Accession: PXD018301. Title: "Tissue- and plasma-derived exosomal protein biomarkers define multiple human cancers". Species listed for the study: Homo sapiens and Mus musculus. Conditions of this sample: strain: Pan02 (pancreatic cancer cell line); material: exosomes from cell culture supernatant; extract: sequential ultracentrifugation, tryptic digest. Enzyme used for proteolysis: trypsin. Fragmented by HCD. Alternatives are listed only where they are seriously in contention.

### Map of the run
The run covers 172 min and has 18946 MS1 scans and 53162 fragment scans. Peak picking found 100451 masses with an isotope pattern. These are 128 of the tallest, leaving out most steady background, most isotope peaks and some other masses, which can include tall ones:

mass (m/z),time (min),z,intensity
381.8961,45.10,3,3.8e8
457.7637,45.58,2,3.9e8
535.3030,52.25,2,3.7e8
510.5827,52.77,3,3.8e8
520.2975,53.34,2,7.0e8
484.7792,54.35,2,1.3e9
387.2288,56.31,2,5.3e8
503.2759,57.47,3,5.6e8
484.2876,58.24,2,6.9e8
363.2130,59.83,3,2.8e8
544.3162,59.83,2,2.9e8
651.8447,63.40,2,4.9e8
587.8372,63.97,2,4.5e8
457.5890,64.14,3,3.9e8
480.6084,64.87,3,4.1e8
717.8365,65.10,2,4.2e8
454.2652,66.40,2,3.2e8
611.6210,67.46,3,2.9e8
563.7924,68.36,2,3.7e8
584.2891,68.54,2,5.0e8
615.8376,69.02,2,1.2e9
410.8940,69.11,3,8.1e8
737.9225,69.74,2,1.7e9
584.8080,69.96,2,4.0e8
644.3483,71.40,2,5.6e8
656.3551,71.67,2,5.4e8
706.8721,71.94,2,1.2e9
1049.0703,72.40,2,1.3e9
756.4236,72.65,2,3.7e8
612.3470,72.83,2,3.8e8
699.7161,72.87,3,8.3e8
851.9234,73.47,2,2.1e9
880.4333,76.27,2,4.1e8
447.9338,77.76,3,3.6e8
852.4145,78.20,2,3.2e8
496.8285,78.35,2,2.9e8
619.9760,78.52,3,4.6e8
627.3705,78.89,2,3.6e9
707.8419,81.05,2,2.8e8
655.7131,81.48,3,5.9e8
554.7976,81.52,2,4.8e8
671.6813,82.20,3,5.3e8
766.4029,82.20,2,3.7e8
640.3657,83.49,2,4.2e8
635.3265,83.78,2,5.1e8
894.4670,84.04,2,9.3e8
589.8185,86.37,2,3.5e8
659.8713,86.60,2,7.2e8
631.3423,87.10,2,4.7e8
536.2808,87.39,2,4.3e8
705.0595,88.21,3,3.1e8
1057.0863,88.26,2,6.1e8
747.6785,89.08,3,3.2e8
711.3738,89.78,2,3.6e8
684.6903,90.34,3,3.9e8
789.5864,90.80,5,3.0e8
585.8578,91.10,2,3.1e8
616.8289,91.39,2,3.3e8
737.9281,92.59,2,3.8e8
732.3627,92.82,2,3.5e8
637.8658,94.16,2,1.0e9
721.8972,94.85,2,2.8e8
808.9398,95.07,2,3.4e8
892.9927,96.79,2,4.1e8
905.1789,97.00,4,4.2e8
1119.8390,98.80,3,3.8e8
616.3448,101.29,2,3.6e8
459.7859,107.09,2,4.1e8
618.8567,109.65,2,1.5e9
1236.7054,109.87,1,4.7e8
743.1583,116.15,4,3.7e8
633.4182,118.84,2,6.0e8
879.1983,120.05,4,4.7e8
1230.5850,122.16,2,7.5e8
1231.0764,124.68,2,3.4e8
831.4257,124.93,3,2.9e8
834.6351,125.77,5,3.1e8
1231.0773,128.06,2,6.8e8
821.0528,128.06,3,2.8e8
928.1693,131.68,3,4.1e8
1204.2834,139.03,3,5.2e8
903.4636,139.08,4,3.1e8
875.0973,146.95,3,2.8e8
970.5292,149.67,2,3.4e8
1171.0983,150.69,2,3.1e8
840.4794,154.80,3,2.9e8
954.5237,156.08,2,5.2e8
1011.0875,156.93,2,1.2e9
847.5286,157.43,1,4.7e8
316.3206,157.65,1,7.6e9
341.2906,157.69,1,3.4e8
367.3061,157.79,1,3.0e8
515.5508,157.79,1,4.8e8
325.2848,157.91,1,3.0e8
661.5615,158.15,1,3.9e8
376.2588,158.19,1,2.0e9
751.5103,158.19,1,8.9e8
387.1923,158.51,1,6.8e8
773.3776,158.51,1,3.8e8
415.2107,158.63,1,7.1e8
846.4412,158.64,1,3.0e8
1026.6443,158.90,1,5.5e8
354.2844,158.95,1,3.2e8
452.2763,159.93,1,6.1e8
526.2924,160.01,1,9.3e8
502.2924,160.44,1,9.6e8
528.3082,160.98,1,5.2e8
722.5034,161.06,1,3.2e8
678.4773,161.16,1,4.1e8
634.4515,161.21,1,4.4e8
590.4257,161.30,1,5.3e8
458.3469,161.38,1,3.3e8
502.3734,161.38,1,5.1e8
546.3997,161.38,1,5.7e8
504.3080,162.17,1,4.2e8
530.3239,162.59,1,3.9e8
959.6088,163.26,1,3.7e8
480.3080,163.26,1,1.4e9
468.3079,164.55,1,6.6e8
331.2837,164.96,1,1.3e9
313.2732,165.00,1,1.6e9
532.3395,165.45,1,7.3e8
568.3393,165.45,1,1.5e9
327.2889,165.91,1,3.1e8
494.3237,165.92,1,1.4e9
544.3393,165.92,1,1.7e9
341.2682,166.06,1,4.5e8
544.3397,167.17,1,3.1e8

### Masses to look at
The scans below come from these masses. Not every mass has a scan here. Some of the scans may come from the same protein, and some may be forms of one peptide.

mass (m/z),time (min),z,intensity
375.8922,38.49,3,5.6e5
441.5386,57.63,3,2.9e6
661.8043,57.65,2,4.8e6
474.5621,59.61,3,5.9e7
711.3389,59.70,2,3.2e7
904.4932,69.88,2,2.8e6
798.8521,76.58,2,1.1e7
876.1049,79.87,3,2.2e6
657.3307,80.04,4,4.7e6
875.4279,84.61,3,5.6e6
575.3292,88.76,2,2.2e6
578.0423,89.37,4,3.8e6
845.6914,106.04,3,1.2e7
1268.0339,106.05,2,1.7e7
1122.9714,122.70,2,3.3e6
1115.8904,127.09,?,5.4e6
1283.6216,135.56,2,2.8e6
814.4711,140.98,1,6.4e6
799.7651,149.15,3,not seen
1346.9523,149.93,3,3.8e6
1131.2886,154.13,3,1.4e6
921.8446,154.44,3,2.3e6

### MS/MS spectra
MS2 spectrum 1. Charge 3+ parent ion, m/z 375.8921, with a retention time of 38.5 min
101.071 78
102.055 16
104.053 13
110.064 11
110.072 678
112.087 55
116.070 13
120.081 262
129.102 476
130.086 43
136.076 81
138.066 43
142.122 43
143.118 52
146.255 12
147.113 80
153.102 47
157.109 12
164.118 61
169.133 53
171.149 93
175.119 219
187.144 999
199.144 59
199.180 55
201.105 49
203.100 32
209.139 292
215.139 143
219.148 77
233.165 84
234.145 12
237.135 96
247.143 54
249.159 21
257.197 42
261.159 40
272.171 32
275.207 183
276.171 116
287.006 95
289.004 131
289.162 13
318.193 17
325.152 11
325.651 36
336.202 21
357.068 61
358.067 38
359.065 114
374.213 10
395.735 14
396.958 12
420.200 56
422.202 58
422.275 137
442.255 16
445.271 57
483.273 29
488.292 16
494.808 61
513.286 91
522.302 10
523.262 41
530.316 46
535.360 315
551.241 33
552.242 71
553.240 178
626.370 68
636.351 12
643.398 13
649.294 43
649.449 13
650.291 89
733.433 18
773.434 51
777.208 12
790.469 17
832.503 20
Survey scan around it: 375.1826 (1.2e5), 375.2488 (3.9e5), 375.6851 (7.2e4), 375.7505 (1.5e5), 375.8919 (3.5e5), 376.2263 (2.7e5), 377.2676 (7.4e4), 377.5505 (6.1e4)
Fragment ions: [(101.071, "imm. Q"), (110.064, "b2-H2O^2+"), (110.072, "imm. H"), (112.087, "imm. R-NH3"), (120.081, "imm. F"), (157.109, "y1-H2O"), (175.119, "y1"), (209.139, "a2"), (237.135, "b2"), (318.193, "b3-H2O"), (336.202, "b3"), (395.735, "y6^2+"), (442.255, "y3-NH3"), (445.271, "y7^2+"), (483.273, "b4"), (494.808, "y8^2+"), (513.286, "y4-NH3"), (530.316, "y4"), (626.370, "y5-NH3"), (643.398, "y5"), (773.434, "y6-NH3"), (790.469, "y6")]
Candidate: HVVFIAQRR (0.99)
From: Small ribosomal subunit protein eS7 (Rps7, P62082)

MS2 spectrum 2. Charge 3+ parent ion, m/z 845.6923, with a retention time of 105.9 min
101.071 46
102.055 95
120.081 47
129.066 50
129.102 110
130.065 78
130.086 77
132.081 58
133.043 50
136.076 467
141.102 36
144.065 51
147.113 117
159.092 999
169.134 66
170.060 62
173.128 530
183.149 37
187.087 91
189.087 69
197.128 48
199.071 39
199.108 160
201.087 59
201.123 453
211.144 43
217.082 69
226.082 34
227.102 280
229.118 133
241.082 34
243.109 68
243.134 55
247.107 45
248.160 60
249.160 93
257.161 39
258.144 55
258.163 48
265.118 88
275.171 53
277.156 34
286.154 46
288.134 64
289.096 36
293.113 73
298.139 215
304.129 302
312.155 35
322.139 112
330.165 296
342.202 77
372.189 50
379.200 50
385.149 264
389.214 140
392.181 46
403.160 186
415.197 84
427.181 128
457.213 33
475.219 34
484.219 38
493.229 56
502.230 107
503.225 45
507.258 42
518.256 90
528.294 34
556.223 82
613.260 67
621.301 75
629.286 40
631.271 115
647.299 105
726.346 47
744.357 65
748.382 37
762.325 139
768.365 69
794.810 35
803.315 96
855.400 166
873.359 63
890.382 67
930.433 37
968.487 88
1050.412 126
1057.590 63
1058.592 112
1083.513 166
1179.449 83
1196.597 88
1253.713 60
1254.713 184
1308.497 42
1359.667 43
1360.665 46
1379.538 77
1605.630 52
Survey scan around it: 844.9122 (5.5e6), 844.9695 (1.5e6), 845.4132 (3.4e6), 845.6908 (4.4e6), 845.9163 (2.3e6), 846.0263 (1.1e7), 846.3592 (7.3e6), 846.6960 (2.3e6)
Fragment ions: [(101.071, "imm. Q"), (102.055, "imm. E"), (129.102, "y1-H2O"), (130.086, "y1-NH3"), (133.043, "imm. C(cam)"), (147.113, "y1"), (159.092, "imm. W"), (189.087, "a2"), (199.071, "b2-H2O"), (217.082, "b2"), (257.161, "y2-H2O"), (258.144, "y2-NH3"), (275.171, "y2"), (298.139, "PEA internal"), (342.202, "VEL internal"), (372.189, "y3-NH3"), (385.149, "b3-H2O"), (389.214, "y3"), (403.160, "b3"), (415.197, "WVE internal"), (427.181, "PEAE internal"), (484.219, "b4-H2O"), (502.230, "b4"), (518.256, "y4"), (556.223, "PEAEE internal"), (613.260, "b5-H2O"), (629.286, "y5-H2O"), (631.271, "b5"), (647.299, "y5"), (726.346, "b6-H2O"), (744.357, "b6"), (762.325, "y6"), (794.810, "y13-NH3^2+"), (803.315, "y13^2+"), (873.359, "y7-NH3"), (890.382, "y7"), (930.433, "b7"), (1050.412, "y8"), (1179.449, "y9"), (1308.497, "y10"), (1379.538, "y11"), (1605.630, "y13")]
Candidate: DTWVELWPEAEEC[+57.0215]QDEENQK (0.99)
From: Complement C3 (C3, Q2UVX4, Bos taurus), a common contaminant

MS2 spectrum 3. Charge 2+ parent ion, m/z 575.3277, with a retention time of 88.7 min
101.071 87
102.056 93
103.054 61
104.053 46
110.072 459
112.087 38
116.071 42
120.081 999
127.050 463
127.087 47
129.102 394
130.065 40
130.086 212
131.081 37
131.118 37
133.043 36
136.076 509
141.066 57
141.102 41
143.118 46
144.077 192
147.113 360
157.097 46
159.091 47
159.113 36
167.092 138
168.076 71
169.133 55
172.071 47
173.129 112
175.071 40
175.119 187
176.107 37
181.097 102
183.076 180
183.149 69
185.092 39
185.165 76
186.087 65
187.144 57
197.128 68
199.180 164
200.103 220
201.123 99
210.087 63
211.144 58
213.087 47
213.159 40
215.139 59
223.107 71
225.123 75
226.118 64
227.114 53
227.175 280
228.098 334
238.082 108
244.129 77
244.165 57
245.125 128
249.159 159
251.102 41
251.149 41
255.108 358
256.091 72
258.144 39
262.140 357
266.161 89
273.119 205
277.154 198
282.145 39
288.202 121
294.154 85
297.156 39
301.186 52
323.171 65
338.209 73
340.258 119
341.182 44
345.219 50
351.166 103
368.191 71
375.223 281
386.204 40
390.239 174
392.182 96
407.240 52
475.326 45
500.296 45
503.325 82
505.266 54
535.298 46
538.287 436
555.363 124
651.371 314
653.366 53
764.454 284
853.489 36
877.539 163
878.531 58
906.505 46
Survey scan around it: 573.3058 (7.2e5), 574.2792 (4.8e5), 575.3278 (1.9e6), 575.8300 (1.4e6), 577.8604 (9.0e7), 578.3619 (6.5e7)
Fragment ions: [(129.102, "y1-H2O"), (130.086, "y1-NH3"), (136.076, "imm. Y"), (144.077, "a1"), (147.113, "y1"), (172.071, "b1"), (244.129, "y2-H2O"), (245.125, "a2"), (255.108, "b2-H2O"), (256.091, "b2-NH3"), (262.140, "y2"), (273.119, "b2"), (340.258, "LII internal"), (368.191, "b3-H2O"), (375.223, "y3"), (386.204, "b3"), (390.239, "IIY internal"), (392.182, "YLD internal"), (503.325, "LIIY internal"), (505.266, "IYLD internal"), (538.287, "y4"), (651.371, "y5"), (764.454, "y6"), (877.539, "y7")]
Candidate: [+57.0215]-NTLIIYLDK (0.90)
From: Complement C3 (C3, Q2UVX4, Bos taurus), a common contaminant

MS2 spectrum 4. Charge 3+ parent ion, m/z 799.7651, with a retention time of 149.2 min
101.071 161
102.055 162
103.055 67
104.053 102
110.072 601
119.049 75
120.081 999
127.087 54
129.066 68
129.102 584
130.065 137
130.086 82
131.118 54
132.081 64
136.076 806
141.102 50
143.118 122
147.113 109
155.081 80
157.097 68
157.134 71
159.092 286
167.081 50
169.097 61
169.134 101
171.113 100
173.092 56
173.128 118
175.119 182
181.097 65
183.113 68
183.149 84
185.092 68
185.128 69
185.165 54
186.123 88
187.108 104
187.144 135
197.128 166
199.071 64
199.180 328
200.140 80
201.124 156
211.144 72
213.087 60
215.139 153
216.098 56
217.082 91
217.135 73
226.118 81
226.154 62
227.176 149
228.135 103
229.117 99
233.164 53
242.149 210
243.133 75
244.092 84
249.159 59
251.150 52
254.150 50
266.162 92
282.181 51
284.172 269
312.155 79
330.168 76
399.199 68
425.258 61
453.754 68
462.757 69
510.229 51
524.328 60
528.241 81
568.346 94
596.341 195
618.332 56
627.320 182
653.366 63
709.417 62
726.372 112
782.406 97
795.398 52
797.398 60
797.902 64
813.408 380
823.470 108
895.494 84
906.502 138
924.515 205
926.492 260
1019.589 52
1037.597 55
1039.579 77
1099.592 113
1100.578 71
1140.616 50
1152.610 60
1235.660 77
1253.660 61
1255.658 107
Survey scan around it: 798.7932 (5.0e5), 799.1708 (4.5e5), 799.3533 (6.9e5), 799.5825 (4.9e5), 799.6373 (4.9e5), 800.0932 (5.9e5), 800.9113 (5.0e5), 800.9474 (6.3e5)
Fragment ions: [(102.055, "imm. E"), (104.053, "imm. M"), (110.072, "imm. H"), (129.102, "y1-H2O"), (130.086, "y1-NH3"), (143.118, "a2"), (147.113, "y1"), (171.113, "b2"), (254.150, "b3-H2O"), (266.162, "y2-H2O"), (284.172, "y2"), (312.155, "TID-H2O internal"), (330.168, "TID internal"), (399.199, "y3"), (510.229, "y4-H2O"), (528.241, "y4"), (726.372, "y6"), (795.398, "y7-H2O"), (813.408, "y7"), (926.492, "y8"), (1039.579, "y9"), (1140.616, "y10"), (1255.658, "y11")]
Candidate: AVTAM[+57.0215]GILNTIDTLLSVVEDHK (0.35); alternatively [+57.0215]-AVTAMGILNTIDTLLSVVEDHK (0.30)
From: Importin-7 (Ipo7, Q9EPL8), if the peptide is right

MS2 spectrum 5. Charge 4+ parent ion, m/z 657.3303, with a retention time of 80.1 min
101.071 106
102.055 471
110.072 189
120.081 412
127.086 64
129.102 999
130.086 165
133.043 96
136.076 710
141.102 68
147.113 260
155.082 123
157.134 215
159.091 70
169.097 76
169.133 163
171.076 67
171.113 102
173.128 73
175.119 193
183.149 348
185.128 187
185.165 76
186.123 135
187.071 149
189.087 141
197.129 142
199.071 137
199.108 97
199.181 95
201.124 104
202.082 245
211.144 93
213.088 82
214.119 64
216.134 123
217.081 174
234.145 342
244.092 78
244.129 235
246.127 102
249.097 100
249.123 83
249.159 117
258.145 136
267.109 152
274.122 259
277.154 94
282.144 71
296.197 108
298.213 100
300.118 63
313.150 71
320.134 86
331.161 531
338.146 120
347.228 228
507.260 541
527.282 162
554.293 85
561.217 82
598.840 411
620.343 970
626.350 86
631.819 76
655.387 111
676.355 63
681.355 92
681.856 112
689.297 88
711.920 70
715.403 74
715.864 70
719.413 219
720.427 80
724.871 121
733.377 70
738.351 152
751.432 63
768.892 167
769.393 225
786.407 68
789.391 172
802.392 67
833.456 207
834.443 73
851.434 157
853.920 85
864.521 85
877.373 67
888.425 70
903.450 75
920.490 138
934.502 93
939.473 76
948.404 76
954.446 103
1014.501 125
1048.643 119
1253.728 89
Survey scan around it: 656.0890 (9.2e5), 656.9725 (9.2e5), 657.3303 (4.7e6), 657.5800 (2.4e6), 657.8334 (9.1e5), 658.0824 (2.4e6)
Fragment ions: [(102.055, "imm. E"), (129.102, "y1-H2O"), (130.086, "y1-NH3"), (133.043, "imm. C(cam)"), (136.076, "imm. Y"), (147.113, "y1"), (199.108, "b2-NH3"), (216.134, "b2"), (234.145, "y2"), (296.197, "PVV internal"), (300.118, "SDP internal"), (313.150, "b3-H2O"), (331.161, "b3"), (347.228, "y3"), (507.260, "y4"), (527.282, "b5"), (620.343, "y5"), (626.350, "b6"), (631.819, "b11^2+"), (681.355, "b12^2+"), (681.856, "b12^2+ isotope"), (715.864, "b13-H2O^2+"), (719.413, "y6"), (724.871, "b13^2+"), (789.391, "b14^2+"), (833.456, "y7"), (853.920, "b15^2+"), (888.425, "b16-H2O^2+"), (920.490, "y8"), (954.446, "b17^2+")]
Candidate: KSDPVVSYRETVSEESNVLC[+57.0215]LSK (0.99)
From: Elongation factor 2 (Eef2, P58252)

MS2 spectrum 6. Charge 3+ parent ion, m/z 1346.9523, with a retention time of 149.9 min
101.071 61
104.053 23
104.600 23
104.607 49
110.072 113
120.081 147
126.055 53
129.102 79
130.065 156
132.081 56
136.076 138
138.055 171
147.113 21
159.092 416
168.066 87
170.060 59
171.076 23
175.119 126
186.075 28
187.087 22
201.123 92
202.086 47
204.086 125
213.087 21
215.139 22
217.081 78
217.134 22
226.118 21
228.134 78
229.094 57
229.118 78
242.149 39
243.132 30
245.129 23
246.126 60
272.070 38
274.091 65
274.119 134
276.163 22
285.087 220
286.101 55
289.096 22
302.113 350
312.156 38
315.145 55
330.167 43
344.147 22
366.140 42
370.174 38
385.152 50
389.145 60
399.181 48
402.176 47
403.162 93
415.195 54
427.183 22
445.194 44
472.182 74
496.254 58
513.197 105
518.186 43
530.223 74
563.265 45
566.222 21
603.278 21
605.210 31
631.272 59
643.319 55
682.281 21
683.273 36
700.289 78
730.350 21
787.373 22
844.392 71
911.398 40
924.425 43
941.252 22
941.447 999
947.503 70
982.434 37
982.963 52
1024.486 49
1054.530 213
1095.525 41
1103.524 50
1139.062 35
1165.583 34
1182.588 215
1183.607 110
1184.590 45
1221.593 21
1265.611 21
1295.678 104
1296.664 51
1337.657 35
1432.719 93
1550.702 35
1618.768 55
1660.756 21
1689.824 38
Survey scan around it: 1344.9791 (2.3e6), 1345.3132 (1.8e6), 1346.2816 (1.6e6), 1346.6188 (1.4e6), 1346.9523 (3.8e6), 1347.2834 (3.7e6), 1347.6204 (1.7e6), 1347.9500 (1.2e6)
Fragment ions: [(101.071, "imm. Q"), (104.053, "imm. M"), (110.072, "imm. H"), (120.081, "imm. F"), (136.076, "imm. Y"), (159.092, "imm. W"), (175.119, "y1"), (201.123, "a2"), (215.139, "LE-CO internal"), (217.081, "DT internal"), (229.118, "b2"), (242.149, "IQ internal"), (243.132, "LE internal"), (246.126, "C[+57.0215]L-CO internal"), (274.119, "C[+57.0215]L internal"), (276.163, "y2"), (289.096, "QC[+57.0215] internal"), (315.145, "WQ internal"), (385.152, "C[+57.0215]LE-H2O internal"), (403.162, "C[+57.0215]LE internal"), (496.254, "y4"), (643.319, "y5"), (730.350, "y6"), (787.373, "y7"), (844.392, "y8"), (924.425, "y9-NH3"), (941.447, "y9"), (1054.530, "y10"), (1182.588, "y11"), (1295.678, "y12"), (1432.719, "y13"), (1689.824, "y16")]
Candidate: LDVDTC[+57.0215]WQC[+57.0215]LEYYAGLAASMAGEHIQLPGGSFGYTR at M+2 (0.90)
From: 4-trimethylaminobutyraldehyde dehydrogenase (Aldh9a1, Q9JLJ2)

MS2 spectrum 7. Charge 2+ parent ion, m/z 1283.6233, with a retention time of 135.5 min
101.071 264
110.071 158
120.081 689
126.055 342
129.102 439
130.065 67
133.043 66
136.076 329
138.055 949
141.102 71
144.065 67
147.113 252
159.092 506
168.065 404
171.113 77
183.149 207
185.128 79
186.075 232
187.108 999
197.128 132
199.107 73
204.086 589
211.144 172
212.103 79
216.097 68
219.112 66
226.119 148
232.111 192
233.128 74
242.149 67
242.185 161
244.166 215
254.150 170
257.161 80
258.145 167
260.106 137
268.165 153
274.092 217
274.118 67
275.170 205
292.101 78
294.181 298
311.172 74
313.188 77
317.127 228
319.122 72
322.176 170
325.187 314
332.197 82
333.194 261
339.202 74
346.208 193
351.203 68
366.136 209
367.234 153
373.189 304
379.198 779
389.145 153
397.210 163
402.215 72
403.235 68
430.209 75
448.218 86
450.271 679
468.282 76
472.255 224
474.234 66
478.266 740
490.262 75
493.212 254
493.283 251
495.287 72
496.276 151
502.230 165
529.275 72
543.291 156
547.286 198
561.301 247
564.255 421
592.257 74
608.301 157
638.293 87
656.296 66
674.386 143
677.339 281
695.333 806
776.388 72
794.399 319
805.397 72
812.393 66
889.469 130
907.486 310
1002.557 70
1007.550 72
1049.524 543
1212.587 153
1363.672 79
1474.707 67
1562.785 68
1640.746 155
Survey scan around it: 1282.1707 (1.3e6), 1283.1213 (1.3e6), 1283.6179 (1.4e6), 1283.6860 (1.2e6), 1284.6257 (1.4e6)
Fragment ions: [(101.071, "imm. Q"), (120.081, "imm. F"), (129.102, "y1-H2O"), (133.043, "imm. C(cam)"), (136.076, "imm. Y"), (147.113, "y1"), (159.092, "imm. W"), (199.107, "a2"), (242.149, "IGA internal"), (268.165, "PLG internal"), (313.188, "QIA internal"), (317.127, "GVC[+57.0215] internal"), (322.176, "b3-H2O"), (333.194, "y2"), (367.234, "PLGV internal"), (373.189, "PFQ internal"), (379.198, "b4-H2O"), (397.210, "b4"), (430.209, "LGVC[+57.0215] internal"), (468.282, "a5"), (478.266, "b5-H2O"), (496.276, "b5"), (564.255, "y4"), (638.293, "b6-H2O"), (656.296, "b6"), (677.339, "y5"), (794.399, "b8-H2O"), (805.397, "y6"), (812.393, "b8"), (907.486, "b9-H2O"), (1049.524, "y8"), (1212.587, "y9"), (1640.746, "y13")]
Candidate: EPLGVC[+57.0215]VGIGAWNYPFQIAC[+57.0215]WK at M+1 (0.99)
From: 4-trimethylaminobutyraldehyde dehydrogenase (Aldh9a1, Q9JLJ2)

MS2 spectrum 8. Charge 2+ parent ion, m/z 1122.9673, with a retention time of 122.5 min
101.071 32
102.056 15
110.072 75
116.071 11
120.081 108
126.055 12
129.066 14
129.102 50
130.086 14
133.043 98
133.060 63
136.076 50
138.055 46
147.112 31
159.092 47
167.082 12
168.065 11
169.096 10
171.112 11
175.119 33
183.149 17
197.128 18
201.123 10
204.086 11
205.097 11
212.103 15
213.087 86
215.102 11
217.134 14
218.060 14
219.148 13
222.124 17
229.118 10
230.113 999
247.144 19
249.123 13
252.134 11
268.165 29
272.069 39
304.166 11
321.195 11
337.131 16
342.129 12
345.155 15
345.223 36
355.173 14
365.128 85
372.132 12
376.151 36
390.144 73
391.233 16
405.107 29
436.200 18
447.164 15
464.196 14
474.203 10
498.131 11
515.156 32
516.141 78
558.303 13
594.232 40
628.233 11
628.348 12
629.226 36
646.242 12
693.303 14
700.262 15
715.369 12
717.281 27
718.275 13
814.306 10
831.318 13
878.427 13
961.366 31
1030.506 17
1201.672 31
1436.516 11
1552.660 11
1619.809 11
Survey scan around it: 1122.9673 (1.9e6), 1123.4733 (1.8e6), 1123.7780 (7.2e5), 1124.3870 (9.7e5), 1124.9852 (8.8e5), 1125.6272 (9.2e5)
Fragment ions: [(101.071, "a1"), (102.056, "imm. E"), (120.081, "imm. F"), (133.043, "imm. C(cam)"), (133.060, "y1"), (201.123, "DL-CO internal"), (205.097, "FG internal"), (212.103, "y2-H2O"), (213.087, "y2-NH3"), (218.060, "GC[+57.0215] internal"), (219.148, "VF-CO internal"), (229.118, "DL internal"), (230.113, "y2"), (247.144, "VF internal"), (249.123, "FT internal"), (272.069, "b2-NH3"), (304.166, "VFG internal"), (345.155, "NMV internal"), (365.128, "FGC[+57.0215] internal"), (372.132, "y3-H2O"), (390.144, "y3"), (405.107, "C[+57.0215]ED internal"), (447.164, "y4"), (464.196, "VFGC[+57.0215] internal"), (474.203, "ENMV internal"), (515.156, "b4-H2O"), (516.141, "b4-NH3"), (594.232, "y5"), (628.233, "b5-H2O"), (629.226, "b5-NH3"), (646.242, "b5"), (693.303, "y6"), (700.262, "b6-NH3"), (717.281, "b6"), (814.306, "b7-NH3"), (831.318, "b7"), (961.366, "b8-NH3"), (1552.660, "b13")]
Candidate: QC[+57.0215]EDLANFTENMVVFGC[+57.0215]PN (0.99)
From: Complement C3 (C3, Q2UVX4, Bos taurus), a common contaminant

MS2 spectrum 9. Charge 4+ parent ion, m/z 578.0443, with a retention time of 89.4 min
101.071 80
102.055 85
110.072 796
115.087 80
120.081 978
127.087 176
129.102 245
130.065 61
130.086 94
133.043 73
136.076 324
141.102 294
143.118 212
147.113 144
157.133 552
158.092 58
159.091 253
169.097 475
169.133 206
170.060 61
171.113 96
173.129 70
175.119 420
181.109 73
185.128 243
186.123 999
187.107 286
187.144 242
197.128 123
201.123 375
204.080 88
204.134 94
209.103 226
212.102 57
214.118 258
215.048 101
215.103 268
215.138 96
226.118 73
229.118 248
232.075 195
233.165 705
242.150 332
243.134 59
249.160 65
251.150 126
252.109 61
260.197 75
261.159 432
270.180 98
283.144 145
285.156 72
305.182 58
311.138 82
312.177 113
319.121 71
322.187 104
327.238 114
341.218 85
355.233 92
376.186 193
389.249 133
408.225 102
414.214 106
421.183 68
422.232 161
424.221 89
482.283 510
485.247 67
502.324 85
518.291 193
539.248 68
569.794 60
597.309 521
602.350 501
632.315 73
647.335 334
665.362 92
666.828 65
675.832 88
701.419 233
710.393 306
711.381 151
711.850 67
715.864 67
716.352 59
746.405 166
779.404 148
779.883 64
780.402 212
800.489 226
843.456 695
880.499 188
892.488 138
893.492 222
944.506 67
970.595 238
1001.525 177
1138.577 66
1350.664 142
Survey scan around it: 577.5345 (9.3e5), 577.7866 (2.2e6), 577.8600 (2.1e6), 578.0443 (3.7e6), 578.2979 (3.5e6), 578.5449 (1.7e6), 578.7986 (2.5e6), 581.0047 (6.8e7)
Fragment ions: [(102.055, "imm. E"), (110.072, "imm. H"), (120.081, "imm. F"), (136.076, "imm. Y"), (158.092, "y1-NH3"), (175.119, "y1"), (186.123, "y3-H2O^2+"), (187.107, "a2"), (215.103, "b2"), (322.187, "LHA internal"), (376.186, "DLF internal"), (389.249, "y3"), (414.214, "YLH internal"), (421.183, "HAPD internal"), (422.232, "y7^2+"), (424.221, "LFY internal"), (485.247, "YLHA internal"), (518.291, "y4"), (539.248, "DLFY internal"), (569.794, "y10^2+"), (647.335, "y5"), (666.828, "y12-H2O^2+"), (675.832, "y12^2+"), (746.405, "y6"), (779.883, "y14^2+"), (843.456, "y7"), (1001.525, "y9"), (1138.577, "y10"), (1350.664, "y12")]
Candidate: VDLFYLHAPDHSAPVEETLR (0.99)
From: Aflatoxin B1 aldehyde reductase member 4 (AKR7L, Q8NHP1, Homo sapiens)

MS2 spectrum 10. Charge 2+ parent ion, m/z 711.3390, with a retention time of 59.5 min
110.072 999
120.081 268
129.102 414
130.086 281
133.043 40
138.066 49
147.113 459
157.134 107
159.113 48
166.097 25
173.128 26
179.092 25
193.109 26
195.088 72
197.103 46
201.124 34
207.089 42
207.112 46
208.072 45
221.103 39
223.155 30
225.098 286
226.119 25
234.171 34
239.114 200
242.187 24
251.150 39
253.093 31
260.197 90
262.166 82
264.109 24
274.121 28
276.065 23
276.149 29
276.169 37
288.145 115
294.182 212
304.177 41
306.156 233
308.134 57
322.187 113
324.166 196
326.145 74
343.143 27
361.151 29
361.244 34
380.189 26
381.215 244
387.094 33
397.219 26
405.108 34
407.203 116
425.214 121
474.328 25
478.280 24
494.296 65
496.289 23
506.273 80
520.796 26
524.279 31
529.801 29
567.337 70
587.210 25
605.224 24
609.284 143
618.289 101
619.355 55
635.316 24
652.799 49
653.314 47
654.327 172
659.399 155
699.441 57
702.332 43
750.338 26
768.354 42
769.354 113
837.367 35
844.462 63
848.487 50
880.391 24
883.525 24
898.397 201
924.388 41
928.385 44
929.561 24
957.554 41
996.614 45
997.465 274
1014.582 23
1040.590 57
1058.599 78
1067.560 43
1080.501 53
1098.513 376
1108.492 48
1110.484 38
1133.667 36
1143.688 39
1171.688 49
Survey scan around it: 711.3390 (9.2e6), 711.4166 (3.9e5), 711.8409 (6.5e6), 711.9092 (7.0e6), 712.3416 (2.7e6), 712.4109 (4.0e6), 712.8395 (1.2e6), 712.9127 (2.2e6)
Fragment ions: [(110.072, "imm. H"), (120.081, "imm. F"), (129.102, "y1-H2O"), (130.086, "y1-NH3"), (133.043, "imm. C(cam)"), (147.113, "y1"), (159.113, "a2"), (173.128, "TV-CO internal"), (197.103, "SH-CO internal"), (201.124, "TV internal"), (207.089, "SH-H2O internal"), (221.103, "HT-H2O internal"), (225.098, "SH internal"), (239.114, "HT internal"), (274.121, "C[+57.0215]L internal"), (276.065, "DC[+57.0215] internal"), (276.169, "y2-H2O"), (294.182, "y2"), (306.156, "b3-H2O"), (308.134, "SHT-H2O internal"), (324.166, "b3"), (326.145, "SHT internal"), (343.143, "C[+57.0215]LS-H2O internal"), (361.151, "C[+57.0215]LS internal"), (381.215, "y3"), (387.094, "EDC[+57.0215]-H2O internal"), (397.219, "a4"), (405.108, "EDC[+57.0215] internal"), (407.203, "b4-H2O"), (425.214, "b4"), (494.296, "y4"), (496.289, "a5"), (506.273, "b5-H2O"), (524.279, "b5"), (609.284, "y10-H2O^2+"), (618.289, "y10^2+"), (635.316, "b6-H2O"), (652.799, "y11-H2O^2+"), (654.327, "y5"), (702.332, "parent-H2O^2+"), (750.338, "b7-H2O"), (768.354, "b7"), (769.354, "y6"), (880.391, "y7-H2O"), (898.397, "y7"), (928.385, "b8"), (997.465, "y8"), (1080.501, "y9-H2O"), (1098.513, "y9"), (1110.484, "b10-H2O")]
Candidate: VSHTVEDC[+57.0215]LSFK (0.99)
From: Complement C3 (C3, Q2UVX4, Bos taurus), a common contaminant

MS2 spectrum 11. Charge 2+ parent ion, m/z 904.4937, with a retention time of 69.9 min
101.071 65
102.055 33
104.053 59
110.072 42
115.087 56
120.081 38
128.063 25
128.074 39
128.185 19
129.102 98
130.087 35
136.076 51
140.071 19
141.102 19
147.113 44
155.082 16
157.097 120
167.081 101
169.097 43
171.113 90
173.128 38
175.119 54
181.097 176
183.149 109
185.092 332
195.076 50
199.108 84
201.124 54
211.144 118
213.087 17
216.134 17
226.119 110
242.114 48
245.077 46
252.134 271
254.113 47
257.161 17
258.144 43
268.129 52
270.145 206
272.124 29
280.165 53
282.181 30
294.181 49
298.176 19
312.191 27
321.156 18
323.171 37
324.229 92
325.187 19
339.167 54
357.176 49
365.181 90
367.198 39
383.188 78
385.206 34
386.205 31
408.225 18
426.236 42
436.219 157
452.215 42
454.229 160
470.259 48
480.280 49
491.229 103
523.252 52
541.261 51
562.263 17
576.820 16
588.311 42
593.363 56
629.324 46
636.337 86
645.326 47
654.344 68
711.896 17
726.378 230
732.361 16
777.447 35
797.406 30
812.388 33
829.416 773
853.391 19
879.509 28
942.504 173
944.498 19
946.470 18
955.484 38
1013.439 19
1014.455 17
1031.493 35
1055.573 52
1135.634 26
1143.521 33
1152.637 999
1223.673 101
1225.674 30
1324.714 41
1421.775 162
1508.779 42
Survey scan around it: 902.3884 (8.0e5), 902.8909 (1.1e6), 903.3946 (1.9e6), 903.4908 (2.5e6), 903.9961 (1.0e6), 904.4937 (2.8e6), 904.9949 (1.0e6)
Fragment ions: -
Candidate: no confident match

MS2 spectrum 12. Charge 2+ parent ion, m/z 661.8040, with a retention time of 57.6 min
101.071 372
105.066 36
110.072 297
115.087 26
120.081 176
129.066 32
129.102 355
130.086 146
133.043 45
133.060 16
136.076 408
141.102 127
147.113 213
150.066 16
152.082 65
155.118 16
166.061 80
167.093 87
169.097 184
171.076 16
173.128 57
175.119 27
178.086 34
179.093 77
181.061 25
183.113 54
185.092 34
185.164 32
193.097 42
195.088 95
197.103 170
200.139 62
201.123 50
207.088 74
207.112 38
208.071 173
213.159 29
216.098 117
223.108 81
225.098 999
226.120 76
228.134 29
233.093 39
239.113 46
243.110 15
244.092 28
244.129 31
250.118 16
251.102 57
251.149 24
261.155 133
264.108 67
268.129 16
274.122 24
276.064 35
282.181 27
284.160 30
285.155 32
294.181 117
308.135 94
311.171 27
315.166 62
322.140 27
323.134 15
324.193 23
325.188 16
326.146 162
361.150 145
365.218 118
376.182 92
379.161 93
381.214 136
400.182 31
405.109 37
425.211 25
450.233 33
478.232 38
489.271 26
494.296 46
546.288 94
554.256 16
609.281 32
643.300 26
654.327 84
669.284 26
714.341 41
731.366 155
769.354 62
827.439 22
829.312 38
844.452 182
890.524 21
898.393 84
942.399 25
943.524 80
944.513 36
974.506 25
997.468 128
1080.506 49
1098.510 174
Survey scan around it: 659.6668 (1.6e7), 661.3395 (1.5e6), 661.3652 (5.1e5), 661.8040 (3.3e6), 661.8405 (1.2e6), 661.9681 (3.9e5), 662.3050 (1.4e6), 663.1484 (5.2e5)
Compared with scan 10, the neutral mass is about 99.07 Da lighter. Recurring here: scan 10's y2, y3, y4, y5, y6, y7, y8 and y9. Moved by the same mass: that scan's b3 to 225.098 (b2 here), b4 to 326.146 (b3 here), b5 to 425.211 (b4 here), b7 to 669.284 (b6 here), b8 to 829.312 (b7 here).
Fragment ions: [(110.072, "imm. H"), (120.081, "imm. F"), (129.102, "y1-H2O"), (130.086, "y1-NH3"), (133.043, "imm. C(cam)"), (147.113, "y1"), (173.128, "TV-CO internal"), (183.113, "TV-H2O internal"), (197.103, "a2"), (201.123, "TV internal"), (207.088, "b2-H2O"), (225.098, "b2"), (239.113, "HT internal"), (274.122, "C[+57.0215]L internal"), (276.064, "DC[+57.0215] internal"), (294.181, "y2"), (308.135, "b3-H2O"), (326.146, "b3"), (381.214, "y3"), (405.109, "EDC[+57.0215] internal"), (425.211, "b4"), (494.296, "y4"), (554.256, "b5"), (609.281, "y10-H2O^2+"), (654.327, "y5"), (669.284, "b6"), (769.354, "y6"), (829.312, "b7"), (898.393, "y7"), (942.399, "b8"), (997.468, "y8"), (1080.506, "y9-H2O"), (1098.510, "y9")]
Candidate: SHTVEDC[+57.0215]LSFK (0.99)
From: Complement C3 (C3, Q2UVX4, Bos taurus), a common contaminant

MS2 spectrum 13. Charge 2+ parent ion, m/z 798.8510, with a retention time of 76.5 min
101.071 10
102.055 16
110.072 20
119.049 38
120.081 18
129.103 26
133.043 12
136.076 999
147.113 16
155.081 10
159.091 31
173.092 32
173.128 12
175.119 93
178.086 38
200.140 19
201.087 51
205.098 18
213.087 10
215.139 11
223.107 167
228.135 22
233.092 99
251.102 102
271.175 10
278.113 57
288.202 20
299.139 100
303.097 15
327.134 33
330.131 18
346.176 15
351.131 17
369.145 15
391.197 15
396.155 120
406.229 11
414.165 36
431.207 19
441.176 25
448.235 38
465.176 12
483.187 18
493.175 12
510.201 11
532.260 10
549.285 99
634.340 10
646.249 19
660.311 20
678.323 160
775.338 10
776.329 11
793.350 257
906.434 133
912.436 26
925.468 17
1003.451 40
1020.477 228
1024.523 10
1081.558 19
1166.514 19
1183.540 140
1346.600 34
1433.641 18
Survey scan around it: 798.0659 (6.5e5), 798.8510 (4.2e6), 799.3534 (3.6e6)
Fragment ions: [(102.055, "imm. E"), (133.043, "imm. C(cam)"), (136.076, "imm. Y"), (175.119, "y1"), (200.140, "NL-CO internal"), (223.107, "a2"), (228.135, "NL internal"), (233.092, "b2-H2O"), (251.102, "b2"), (271.175, "y2-NH3"), (278.113, "YN internal"), (288.202, "y2"), (299.139, "YY-CO internal"), (327.134, "YY internal"), (391.197, "YNL internal"), (396.155, "b3-H2O"), (414.165, "b3"), (431.207, "y3-NH3"), (441.176, "YYN internal"), (448.235, "y3"), (532.260, "y4-NH3"), (549.285, "y4"), (660.311, "y5-H2O"), (678.323, "y5"), (775.338, "y6-H2O"), (776.329, "y6-NH3"), (793.350, "y6"), (906.434, "y7"), (1003.451, "y8-NH3"), (1020.477, "y8"), (1166.514, "y9-NH3"), (1183.540, "y9"), (1346.600, "y10"), (1433.641, "y11")]
Candidate: YSYYNLDETC[+57.0215]IR (0.99)
From: Complement C3 (C3, Q2UVX4, Bos taurus), a common contaminant

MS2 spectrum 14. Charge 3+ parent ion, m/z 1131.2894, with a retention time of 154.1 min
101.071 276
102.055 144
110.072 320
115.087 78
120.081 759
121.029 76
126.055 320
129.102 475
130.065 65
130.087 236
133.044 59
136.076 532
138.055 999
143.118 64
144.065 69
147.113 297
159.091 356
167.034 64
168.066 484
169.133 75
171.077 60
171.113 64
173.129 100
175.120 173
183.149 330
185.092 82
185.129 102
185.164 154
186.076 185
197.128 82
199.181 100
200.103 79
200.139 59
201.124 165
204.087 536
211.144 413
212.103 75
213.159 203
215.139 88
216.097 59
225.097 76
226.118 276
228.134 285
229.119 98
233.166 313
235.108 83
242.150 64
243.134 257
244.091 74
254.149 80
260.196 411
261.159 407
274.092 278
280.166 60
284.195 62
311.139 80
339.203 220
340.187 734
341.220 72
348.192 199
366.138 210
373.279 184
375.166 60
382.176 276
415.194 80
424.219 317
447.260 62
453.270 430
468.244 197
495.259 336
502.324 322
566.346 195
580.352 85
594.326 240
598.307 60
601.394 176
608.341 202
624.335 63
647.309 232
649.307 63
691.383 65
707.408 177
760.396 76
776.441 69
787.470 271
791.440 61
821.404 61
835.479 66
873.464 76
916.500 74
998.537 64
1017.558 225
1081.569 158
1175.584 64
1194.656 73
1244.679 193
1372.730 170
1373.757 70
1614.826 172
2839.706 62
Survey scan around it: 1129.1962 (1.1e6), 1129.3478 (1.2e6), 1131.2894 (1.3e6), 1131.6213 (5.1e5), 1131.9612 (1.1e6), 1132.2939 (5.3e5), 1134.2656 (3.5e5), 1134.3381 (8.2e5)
Fragment ions: [(101.071, "imm. Q"), (102.055, "imm. E"), (120.081, "imm. F"), (129.102, "y1-H2O"), (130.087, "y1-NH3"), (136.076, "imm. Y"), (147.113, "y1"), (159.091, "imm. W"), (233.166, "a2"), (260.196, "y2"), (261.159, "b2"), (284.195, "ALV internal"), (340.187, "PLE internal"), (348.192, "YAL internal"), (373.279, "y3"), (382.176, "FYA internal"), (415.194, "EWV internal"), (424.219, "b3"), (447.260, "YALV internal"), (453.270, "LPLE internal"), (495.259, "b4"), (502.324, "y4"), (601.394, "y5"), (608.341, "b5"), (707.408, "b6"), (787.470, "y6"), (835.479, "b7"), (916.500, "y7"), (998.537, "b8"), (1017.558, "y8"), (1081.569, "b9-H2O"), (1194.656, "b10-H2O"), (1244.679, "y10"), (1372.730, "y11"), (1614.826, "y13")]
Candidate: IFYALVQYTLPLELINQQNLTEWVEILK (0.99)
From: Importin-7 (Ipo7, Q9EPL8)

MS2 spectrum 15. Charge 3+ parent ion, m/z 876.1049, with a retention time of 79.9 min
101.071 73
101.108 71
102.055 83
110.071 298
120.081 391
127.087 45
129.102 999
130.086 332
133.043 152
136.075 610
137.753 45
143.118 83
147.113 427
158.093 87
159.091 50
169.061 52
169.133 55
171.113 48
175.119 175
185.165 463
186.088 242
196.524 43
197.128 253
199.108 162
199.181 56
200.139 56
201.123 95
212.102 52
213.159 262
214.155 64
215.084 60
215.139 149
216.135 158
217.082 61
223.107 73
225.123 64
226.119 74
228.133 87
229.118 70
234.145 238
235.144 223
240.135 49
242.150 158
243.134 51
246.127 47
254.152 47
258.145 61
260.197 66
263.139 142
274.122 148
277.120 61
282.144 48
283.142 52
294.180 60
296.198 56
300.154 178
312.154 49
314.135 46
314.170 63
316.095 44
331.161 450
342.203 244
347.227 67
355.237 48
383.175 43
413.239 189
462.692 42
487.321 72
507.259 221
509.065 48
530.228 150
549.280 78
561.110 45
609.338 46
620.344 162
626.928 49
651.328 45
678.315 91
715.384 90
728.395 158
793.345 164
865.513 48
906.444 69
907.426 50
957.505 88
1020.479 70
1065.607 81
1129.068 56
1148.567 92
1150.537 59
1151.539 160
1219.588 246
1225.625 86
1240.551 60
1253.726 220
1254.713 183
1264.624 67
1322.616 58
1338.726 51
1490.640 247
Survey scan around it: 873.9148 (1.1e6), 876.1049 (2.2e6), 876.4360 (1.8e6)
Same neutral mass as scan 5, in a different charge state and at about the same time. Shared peaks include scan 5's b2, b3, y1, y2, y3, y4 and y5.
Fragment ions: [(101.108, "a1"), (102.055, "imm. E"), (129.102, "y1-H2O"), (130.086, "y1-NH3"), (133.043, "imm. C(cam)"), (136.075, "imm. Y"), (147.113, "y1"), (199.108, "b2-NH3"), (216.135, "b2"), (234.145, "y2"), (296.198, "PVV internal"), (312.154, "DPV internal"), (314.135, "b3-NH3"), (331.161, "b3"), (347.227, "y3"), (507.259, "y4"), (620.344, "y5")]
Candidate: KSDPVVSYRETVSEESNVLC[+57.0215]LSK (0.90)
From: Elongation factor 2 (Eef2, P58252)
Likely also present: LVEALC[+57.0215]AEHQINLIK, charge 2, m/z 875.98; its peaks: b2 213.159, y2 260.197, b3 342.203, b4 413.239, y4 487.321, y9 1065.607, y11 1338.726

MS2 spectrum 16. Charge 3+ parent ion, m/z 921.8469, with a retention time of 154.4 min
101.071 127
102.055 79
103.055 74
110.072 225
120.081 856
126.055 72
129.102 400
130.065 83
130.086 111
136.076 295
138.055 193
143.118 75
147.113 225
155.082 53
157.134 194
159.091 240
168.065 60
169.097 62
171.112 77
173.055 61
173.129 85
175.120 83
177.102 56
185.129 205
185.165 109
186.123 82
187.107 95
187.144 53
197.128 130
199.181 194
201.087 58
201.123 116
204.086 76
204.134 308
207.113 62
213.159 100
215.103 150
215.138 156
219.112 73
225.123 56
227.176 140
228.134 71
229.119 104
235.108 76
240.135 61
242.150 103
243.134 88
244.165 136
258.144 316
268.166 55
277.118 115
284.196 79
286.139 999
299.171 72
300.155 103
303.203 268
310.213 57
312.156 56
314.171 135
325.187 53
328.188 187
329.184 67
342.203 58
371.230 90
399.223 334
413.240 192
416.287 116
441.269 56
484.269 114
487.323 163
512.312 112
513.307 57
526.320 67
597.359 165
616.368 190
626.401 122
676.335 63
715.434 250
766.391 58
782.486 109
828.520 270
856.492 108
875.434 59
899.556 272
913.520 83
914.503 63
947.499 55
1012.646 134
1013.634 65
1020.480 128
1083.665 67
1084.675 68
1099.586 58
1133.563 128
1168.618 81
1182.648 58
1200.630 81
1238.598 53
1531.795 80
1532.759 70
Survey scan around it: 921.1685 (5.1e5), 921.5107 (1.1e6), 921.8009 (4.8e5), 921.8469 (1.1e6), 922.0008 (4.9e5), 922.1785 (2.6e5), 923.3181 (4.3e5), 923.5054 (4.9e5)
Fragment ions: [(102.055, "imm. E"), (120.081, "imm. F"), (129.102, "y1-H2O"), (130.086, "y1-NH3"), (143.118, "GL-CO internal"), (147.113, "y1"), (155.082, "GP internal"), (157.134, "AL-CO internal"), (171.112, "GL internal"), (173.055, "b2"), (185.129, "AL internal"), (185.165, "IV-CO internal"), (186.123, "y2-H2O"), (187.107, "y2-NH3"), (187.144, "LT-CO internal"), (197.128, "LT-H2O internal"), (199.181, "LI-CO internal"), (201.087, "EA internal"), (201.123, "VE-CO internal"), (204.134, "y2"), (207.113, "SF-CO internal"), (213.159, "IV internal"), (215.138, "LT internal"), (219.112, "FA internal"), (227.176, "LI internal"), (229.119, "VE internal"), (235.108, "SF internal"), (244.165, "y5^2+"), (258.144, "a3"), (277.118, "FE internal"), (284.196, "GLI internal"), (286.139, "b3"), (300.155, "VEA internal"), (303.203, "y3"), (314.171, "EAL internal"), (342.203, "IVE internal"), (371.230, "a4"), (399.223, "b4"), (413.240, "AIVE internal"), (416.287, "y4"), (487.323, "y5"), (512.312, "b5"), (616.368, "y6"), (715.434, "y7"), (766.391, "b15^2+"), (828.520, "y8"), (856.492, "b8"), (875.434, "b17^2+"), (899.556, "y9"), (913.520, "b9"), (1012.646, "y10"), (1083.665, "y11"), (1084.675, "y11 isotope"), (1168.618, "b12")]
Candidate: DGLILTSRGPGTSFEFALAIVEALVGK at M+2 (0.99)
From: Parkinson disease protein 7 homolog (Park7, Q99LX0)

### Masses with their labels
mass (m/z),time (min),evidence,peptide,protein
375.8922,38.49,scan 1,HVVFIAQRR,Rps7
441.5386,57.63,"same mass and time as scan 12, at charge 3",SHTVEDC[+57.0215]LSFK,"C3 of Bos taurus, a contaminant"
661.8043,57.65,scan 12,SHTVEDC[+57.0215]LSFK,"C3 of Bos taurus, a contaminant"
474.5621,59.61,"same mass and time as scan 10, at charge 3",VSHTVEDC[+57.0215]LSFK,"C3 of Bos taurus, a contaminant"
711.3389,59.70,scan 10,VSHTVEDC[+57.0215]LSFK,"C3 of Bos taurus, a contaminant"
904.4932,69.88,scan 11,unassigned,-
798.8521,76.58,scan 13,YSYYNLDETC[+57.0215]IR,"C3 of Bos taurus, a contaminant"
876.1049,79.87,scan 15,KSDPVVSYRETVSEESNVLC[+57.0215]LSK,Eef2
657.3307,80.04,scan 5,KSDPVVSYRETVSEESNVLC[+57.0215]LSK,Eef2
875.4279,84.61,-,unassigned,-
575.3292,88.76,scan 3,[+57.0215]-NTLIIYLDK,"C3 of Bos taurus, a contaminant"
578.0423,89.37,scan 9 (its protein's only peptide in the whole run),VDLFYLHAPDHSAPVEETLR,AKR7L (rests on one peptide)
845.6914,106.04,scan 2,DTWVELWPEAEEC[+57.0215]QDEENQK,"C3 of Bos taurus, a contaminant"
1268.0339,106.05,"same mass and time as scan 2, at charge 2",DTWVELWPEAEEC[+57.0215]QDEENQK,"C3 of Bos taurus, a contaminant"
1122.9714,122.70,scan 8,QC[+57.0215]EDLANFTENMVVFGC[+57.0215]PN,"C3 of Bos taurus, a contaminant"
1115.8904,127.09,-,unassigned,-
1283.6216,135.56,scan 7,EPLGVC[+57.0215]VGIGAWNYPFQIAC[+57.0215]WK at M+1,Aldh9a1
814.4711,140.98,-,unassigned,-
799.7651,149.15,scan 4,AVTAM[+57.0215]GILNTIDTLLSVVEDHK (only a guess),"Ipo7, if the peptide is right"
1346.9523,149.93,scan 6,LDVDTC[+57.0215]WQC[+57.0215]LEYYAGLAASMAGEHIQLPGGSFGYTR at M+2,Aldh9a1
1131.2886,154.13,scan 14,IFYALVQYTLPLELINQQNLTEWVEILK,Ipo7
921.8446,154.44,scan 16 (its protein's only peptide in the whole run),DGLILTSRGPGTSFEFALAIVEALVGK at M+2,Park7 (rests on one peptide)

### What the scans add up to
- Scans 2, 3, 8, 10, 12 and 13: 6 peptides of Complement C3 (C3, Q2UVX4, Bos taurus), a common contaminant. These scans cover residues 1440-1460, 1478-1489 and 1623-1661 of its 1661 residues.
- Scans 6 and 7: 2 peptides of 4-trimethylaminobutyraldehyde dehydrogenase (Aldh9a1, Q9JLJ2). These scans cover residues 108-143 and 145-166 of its 494 residues.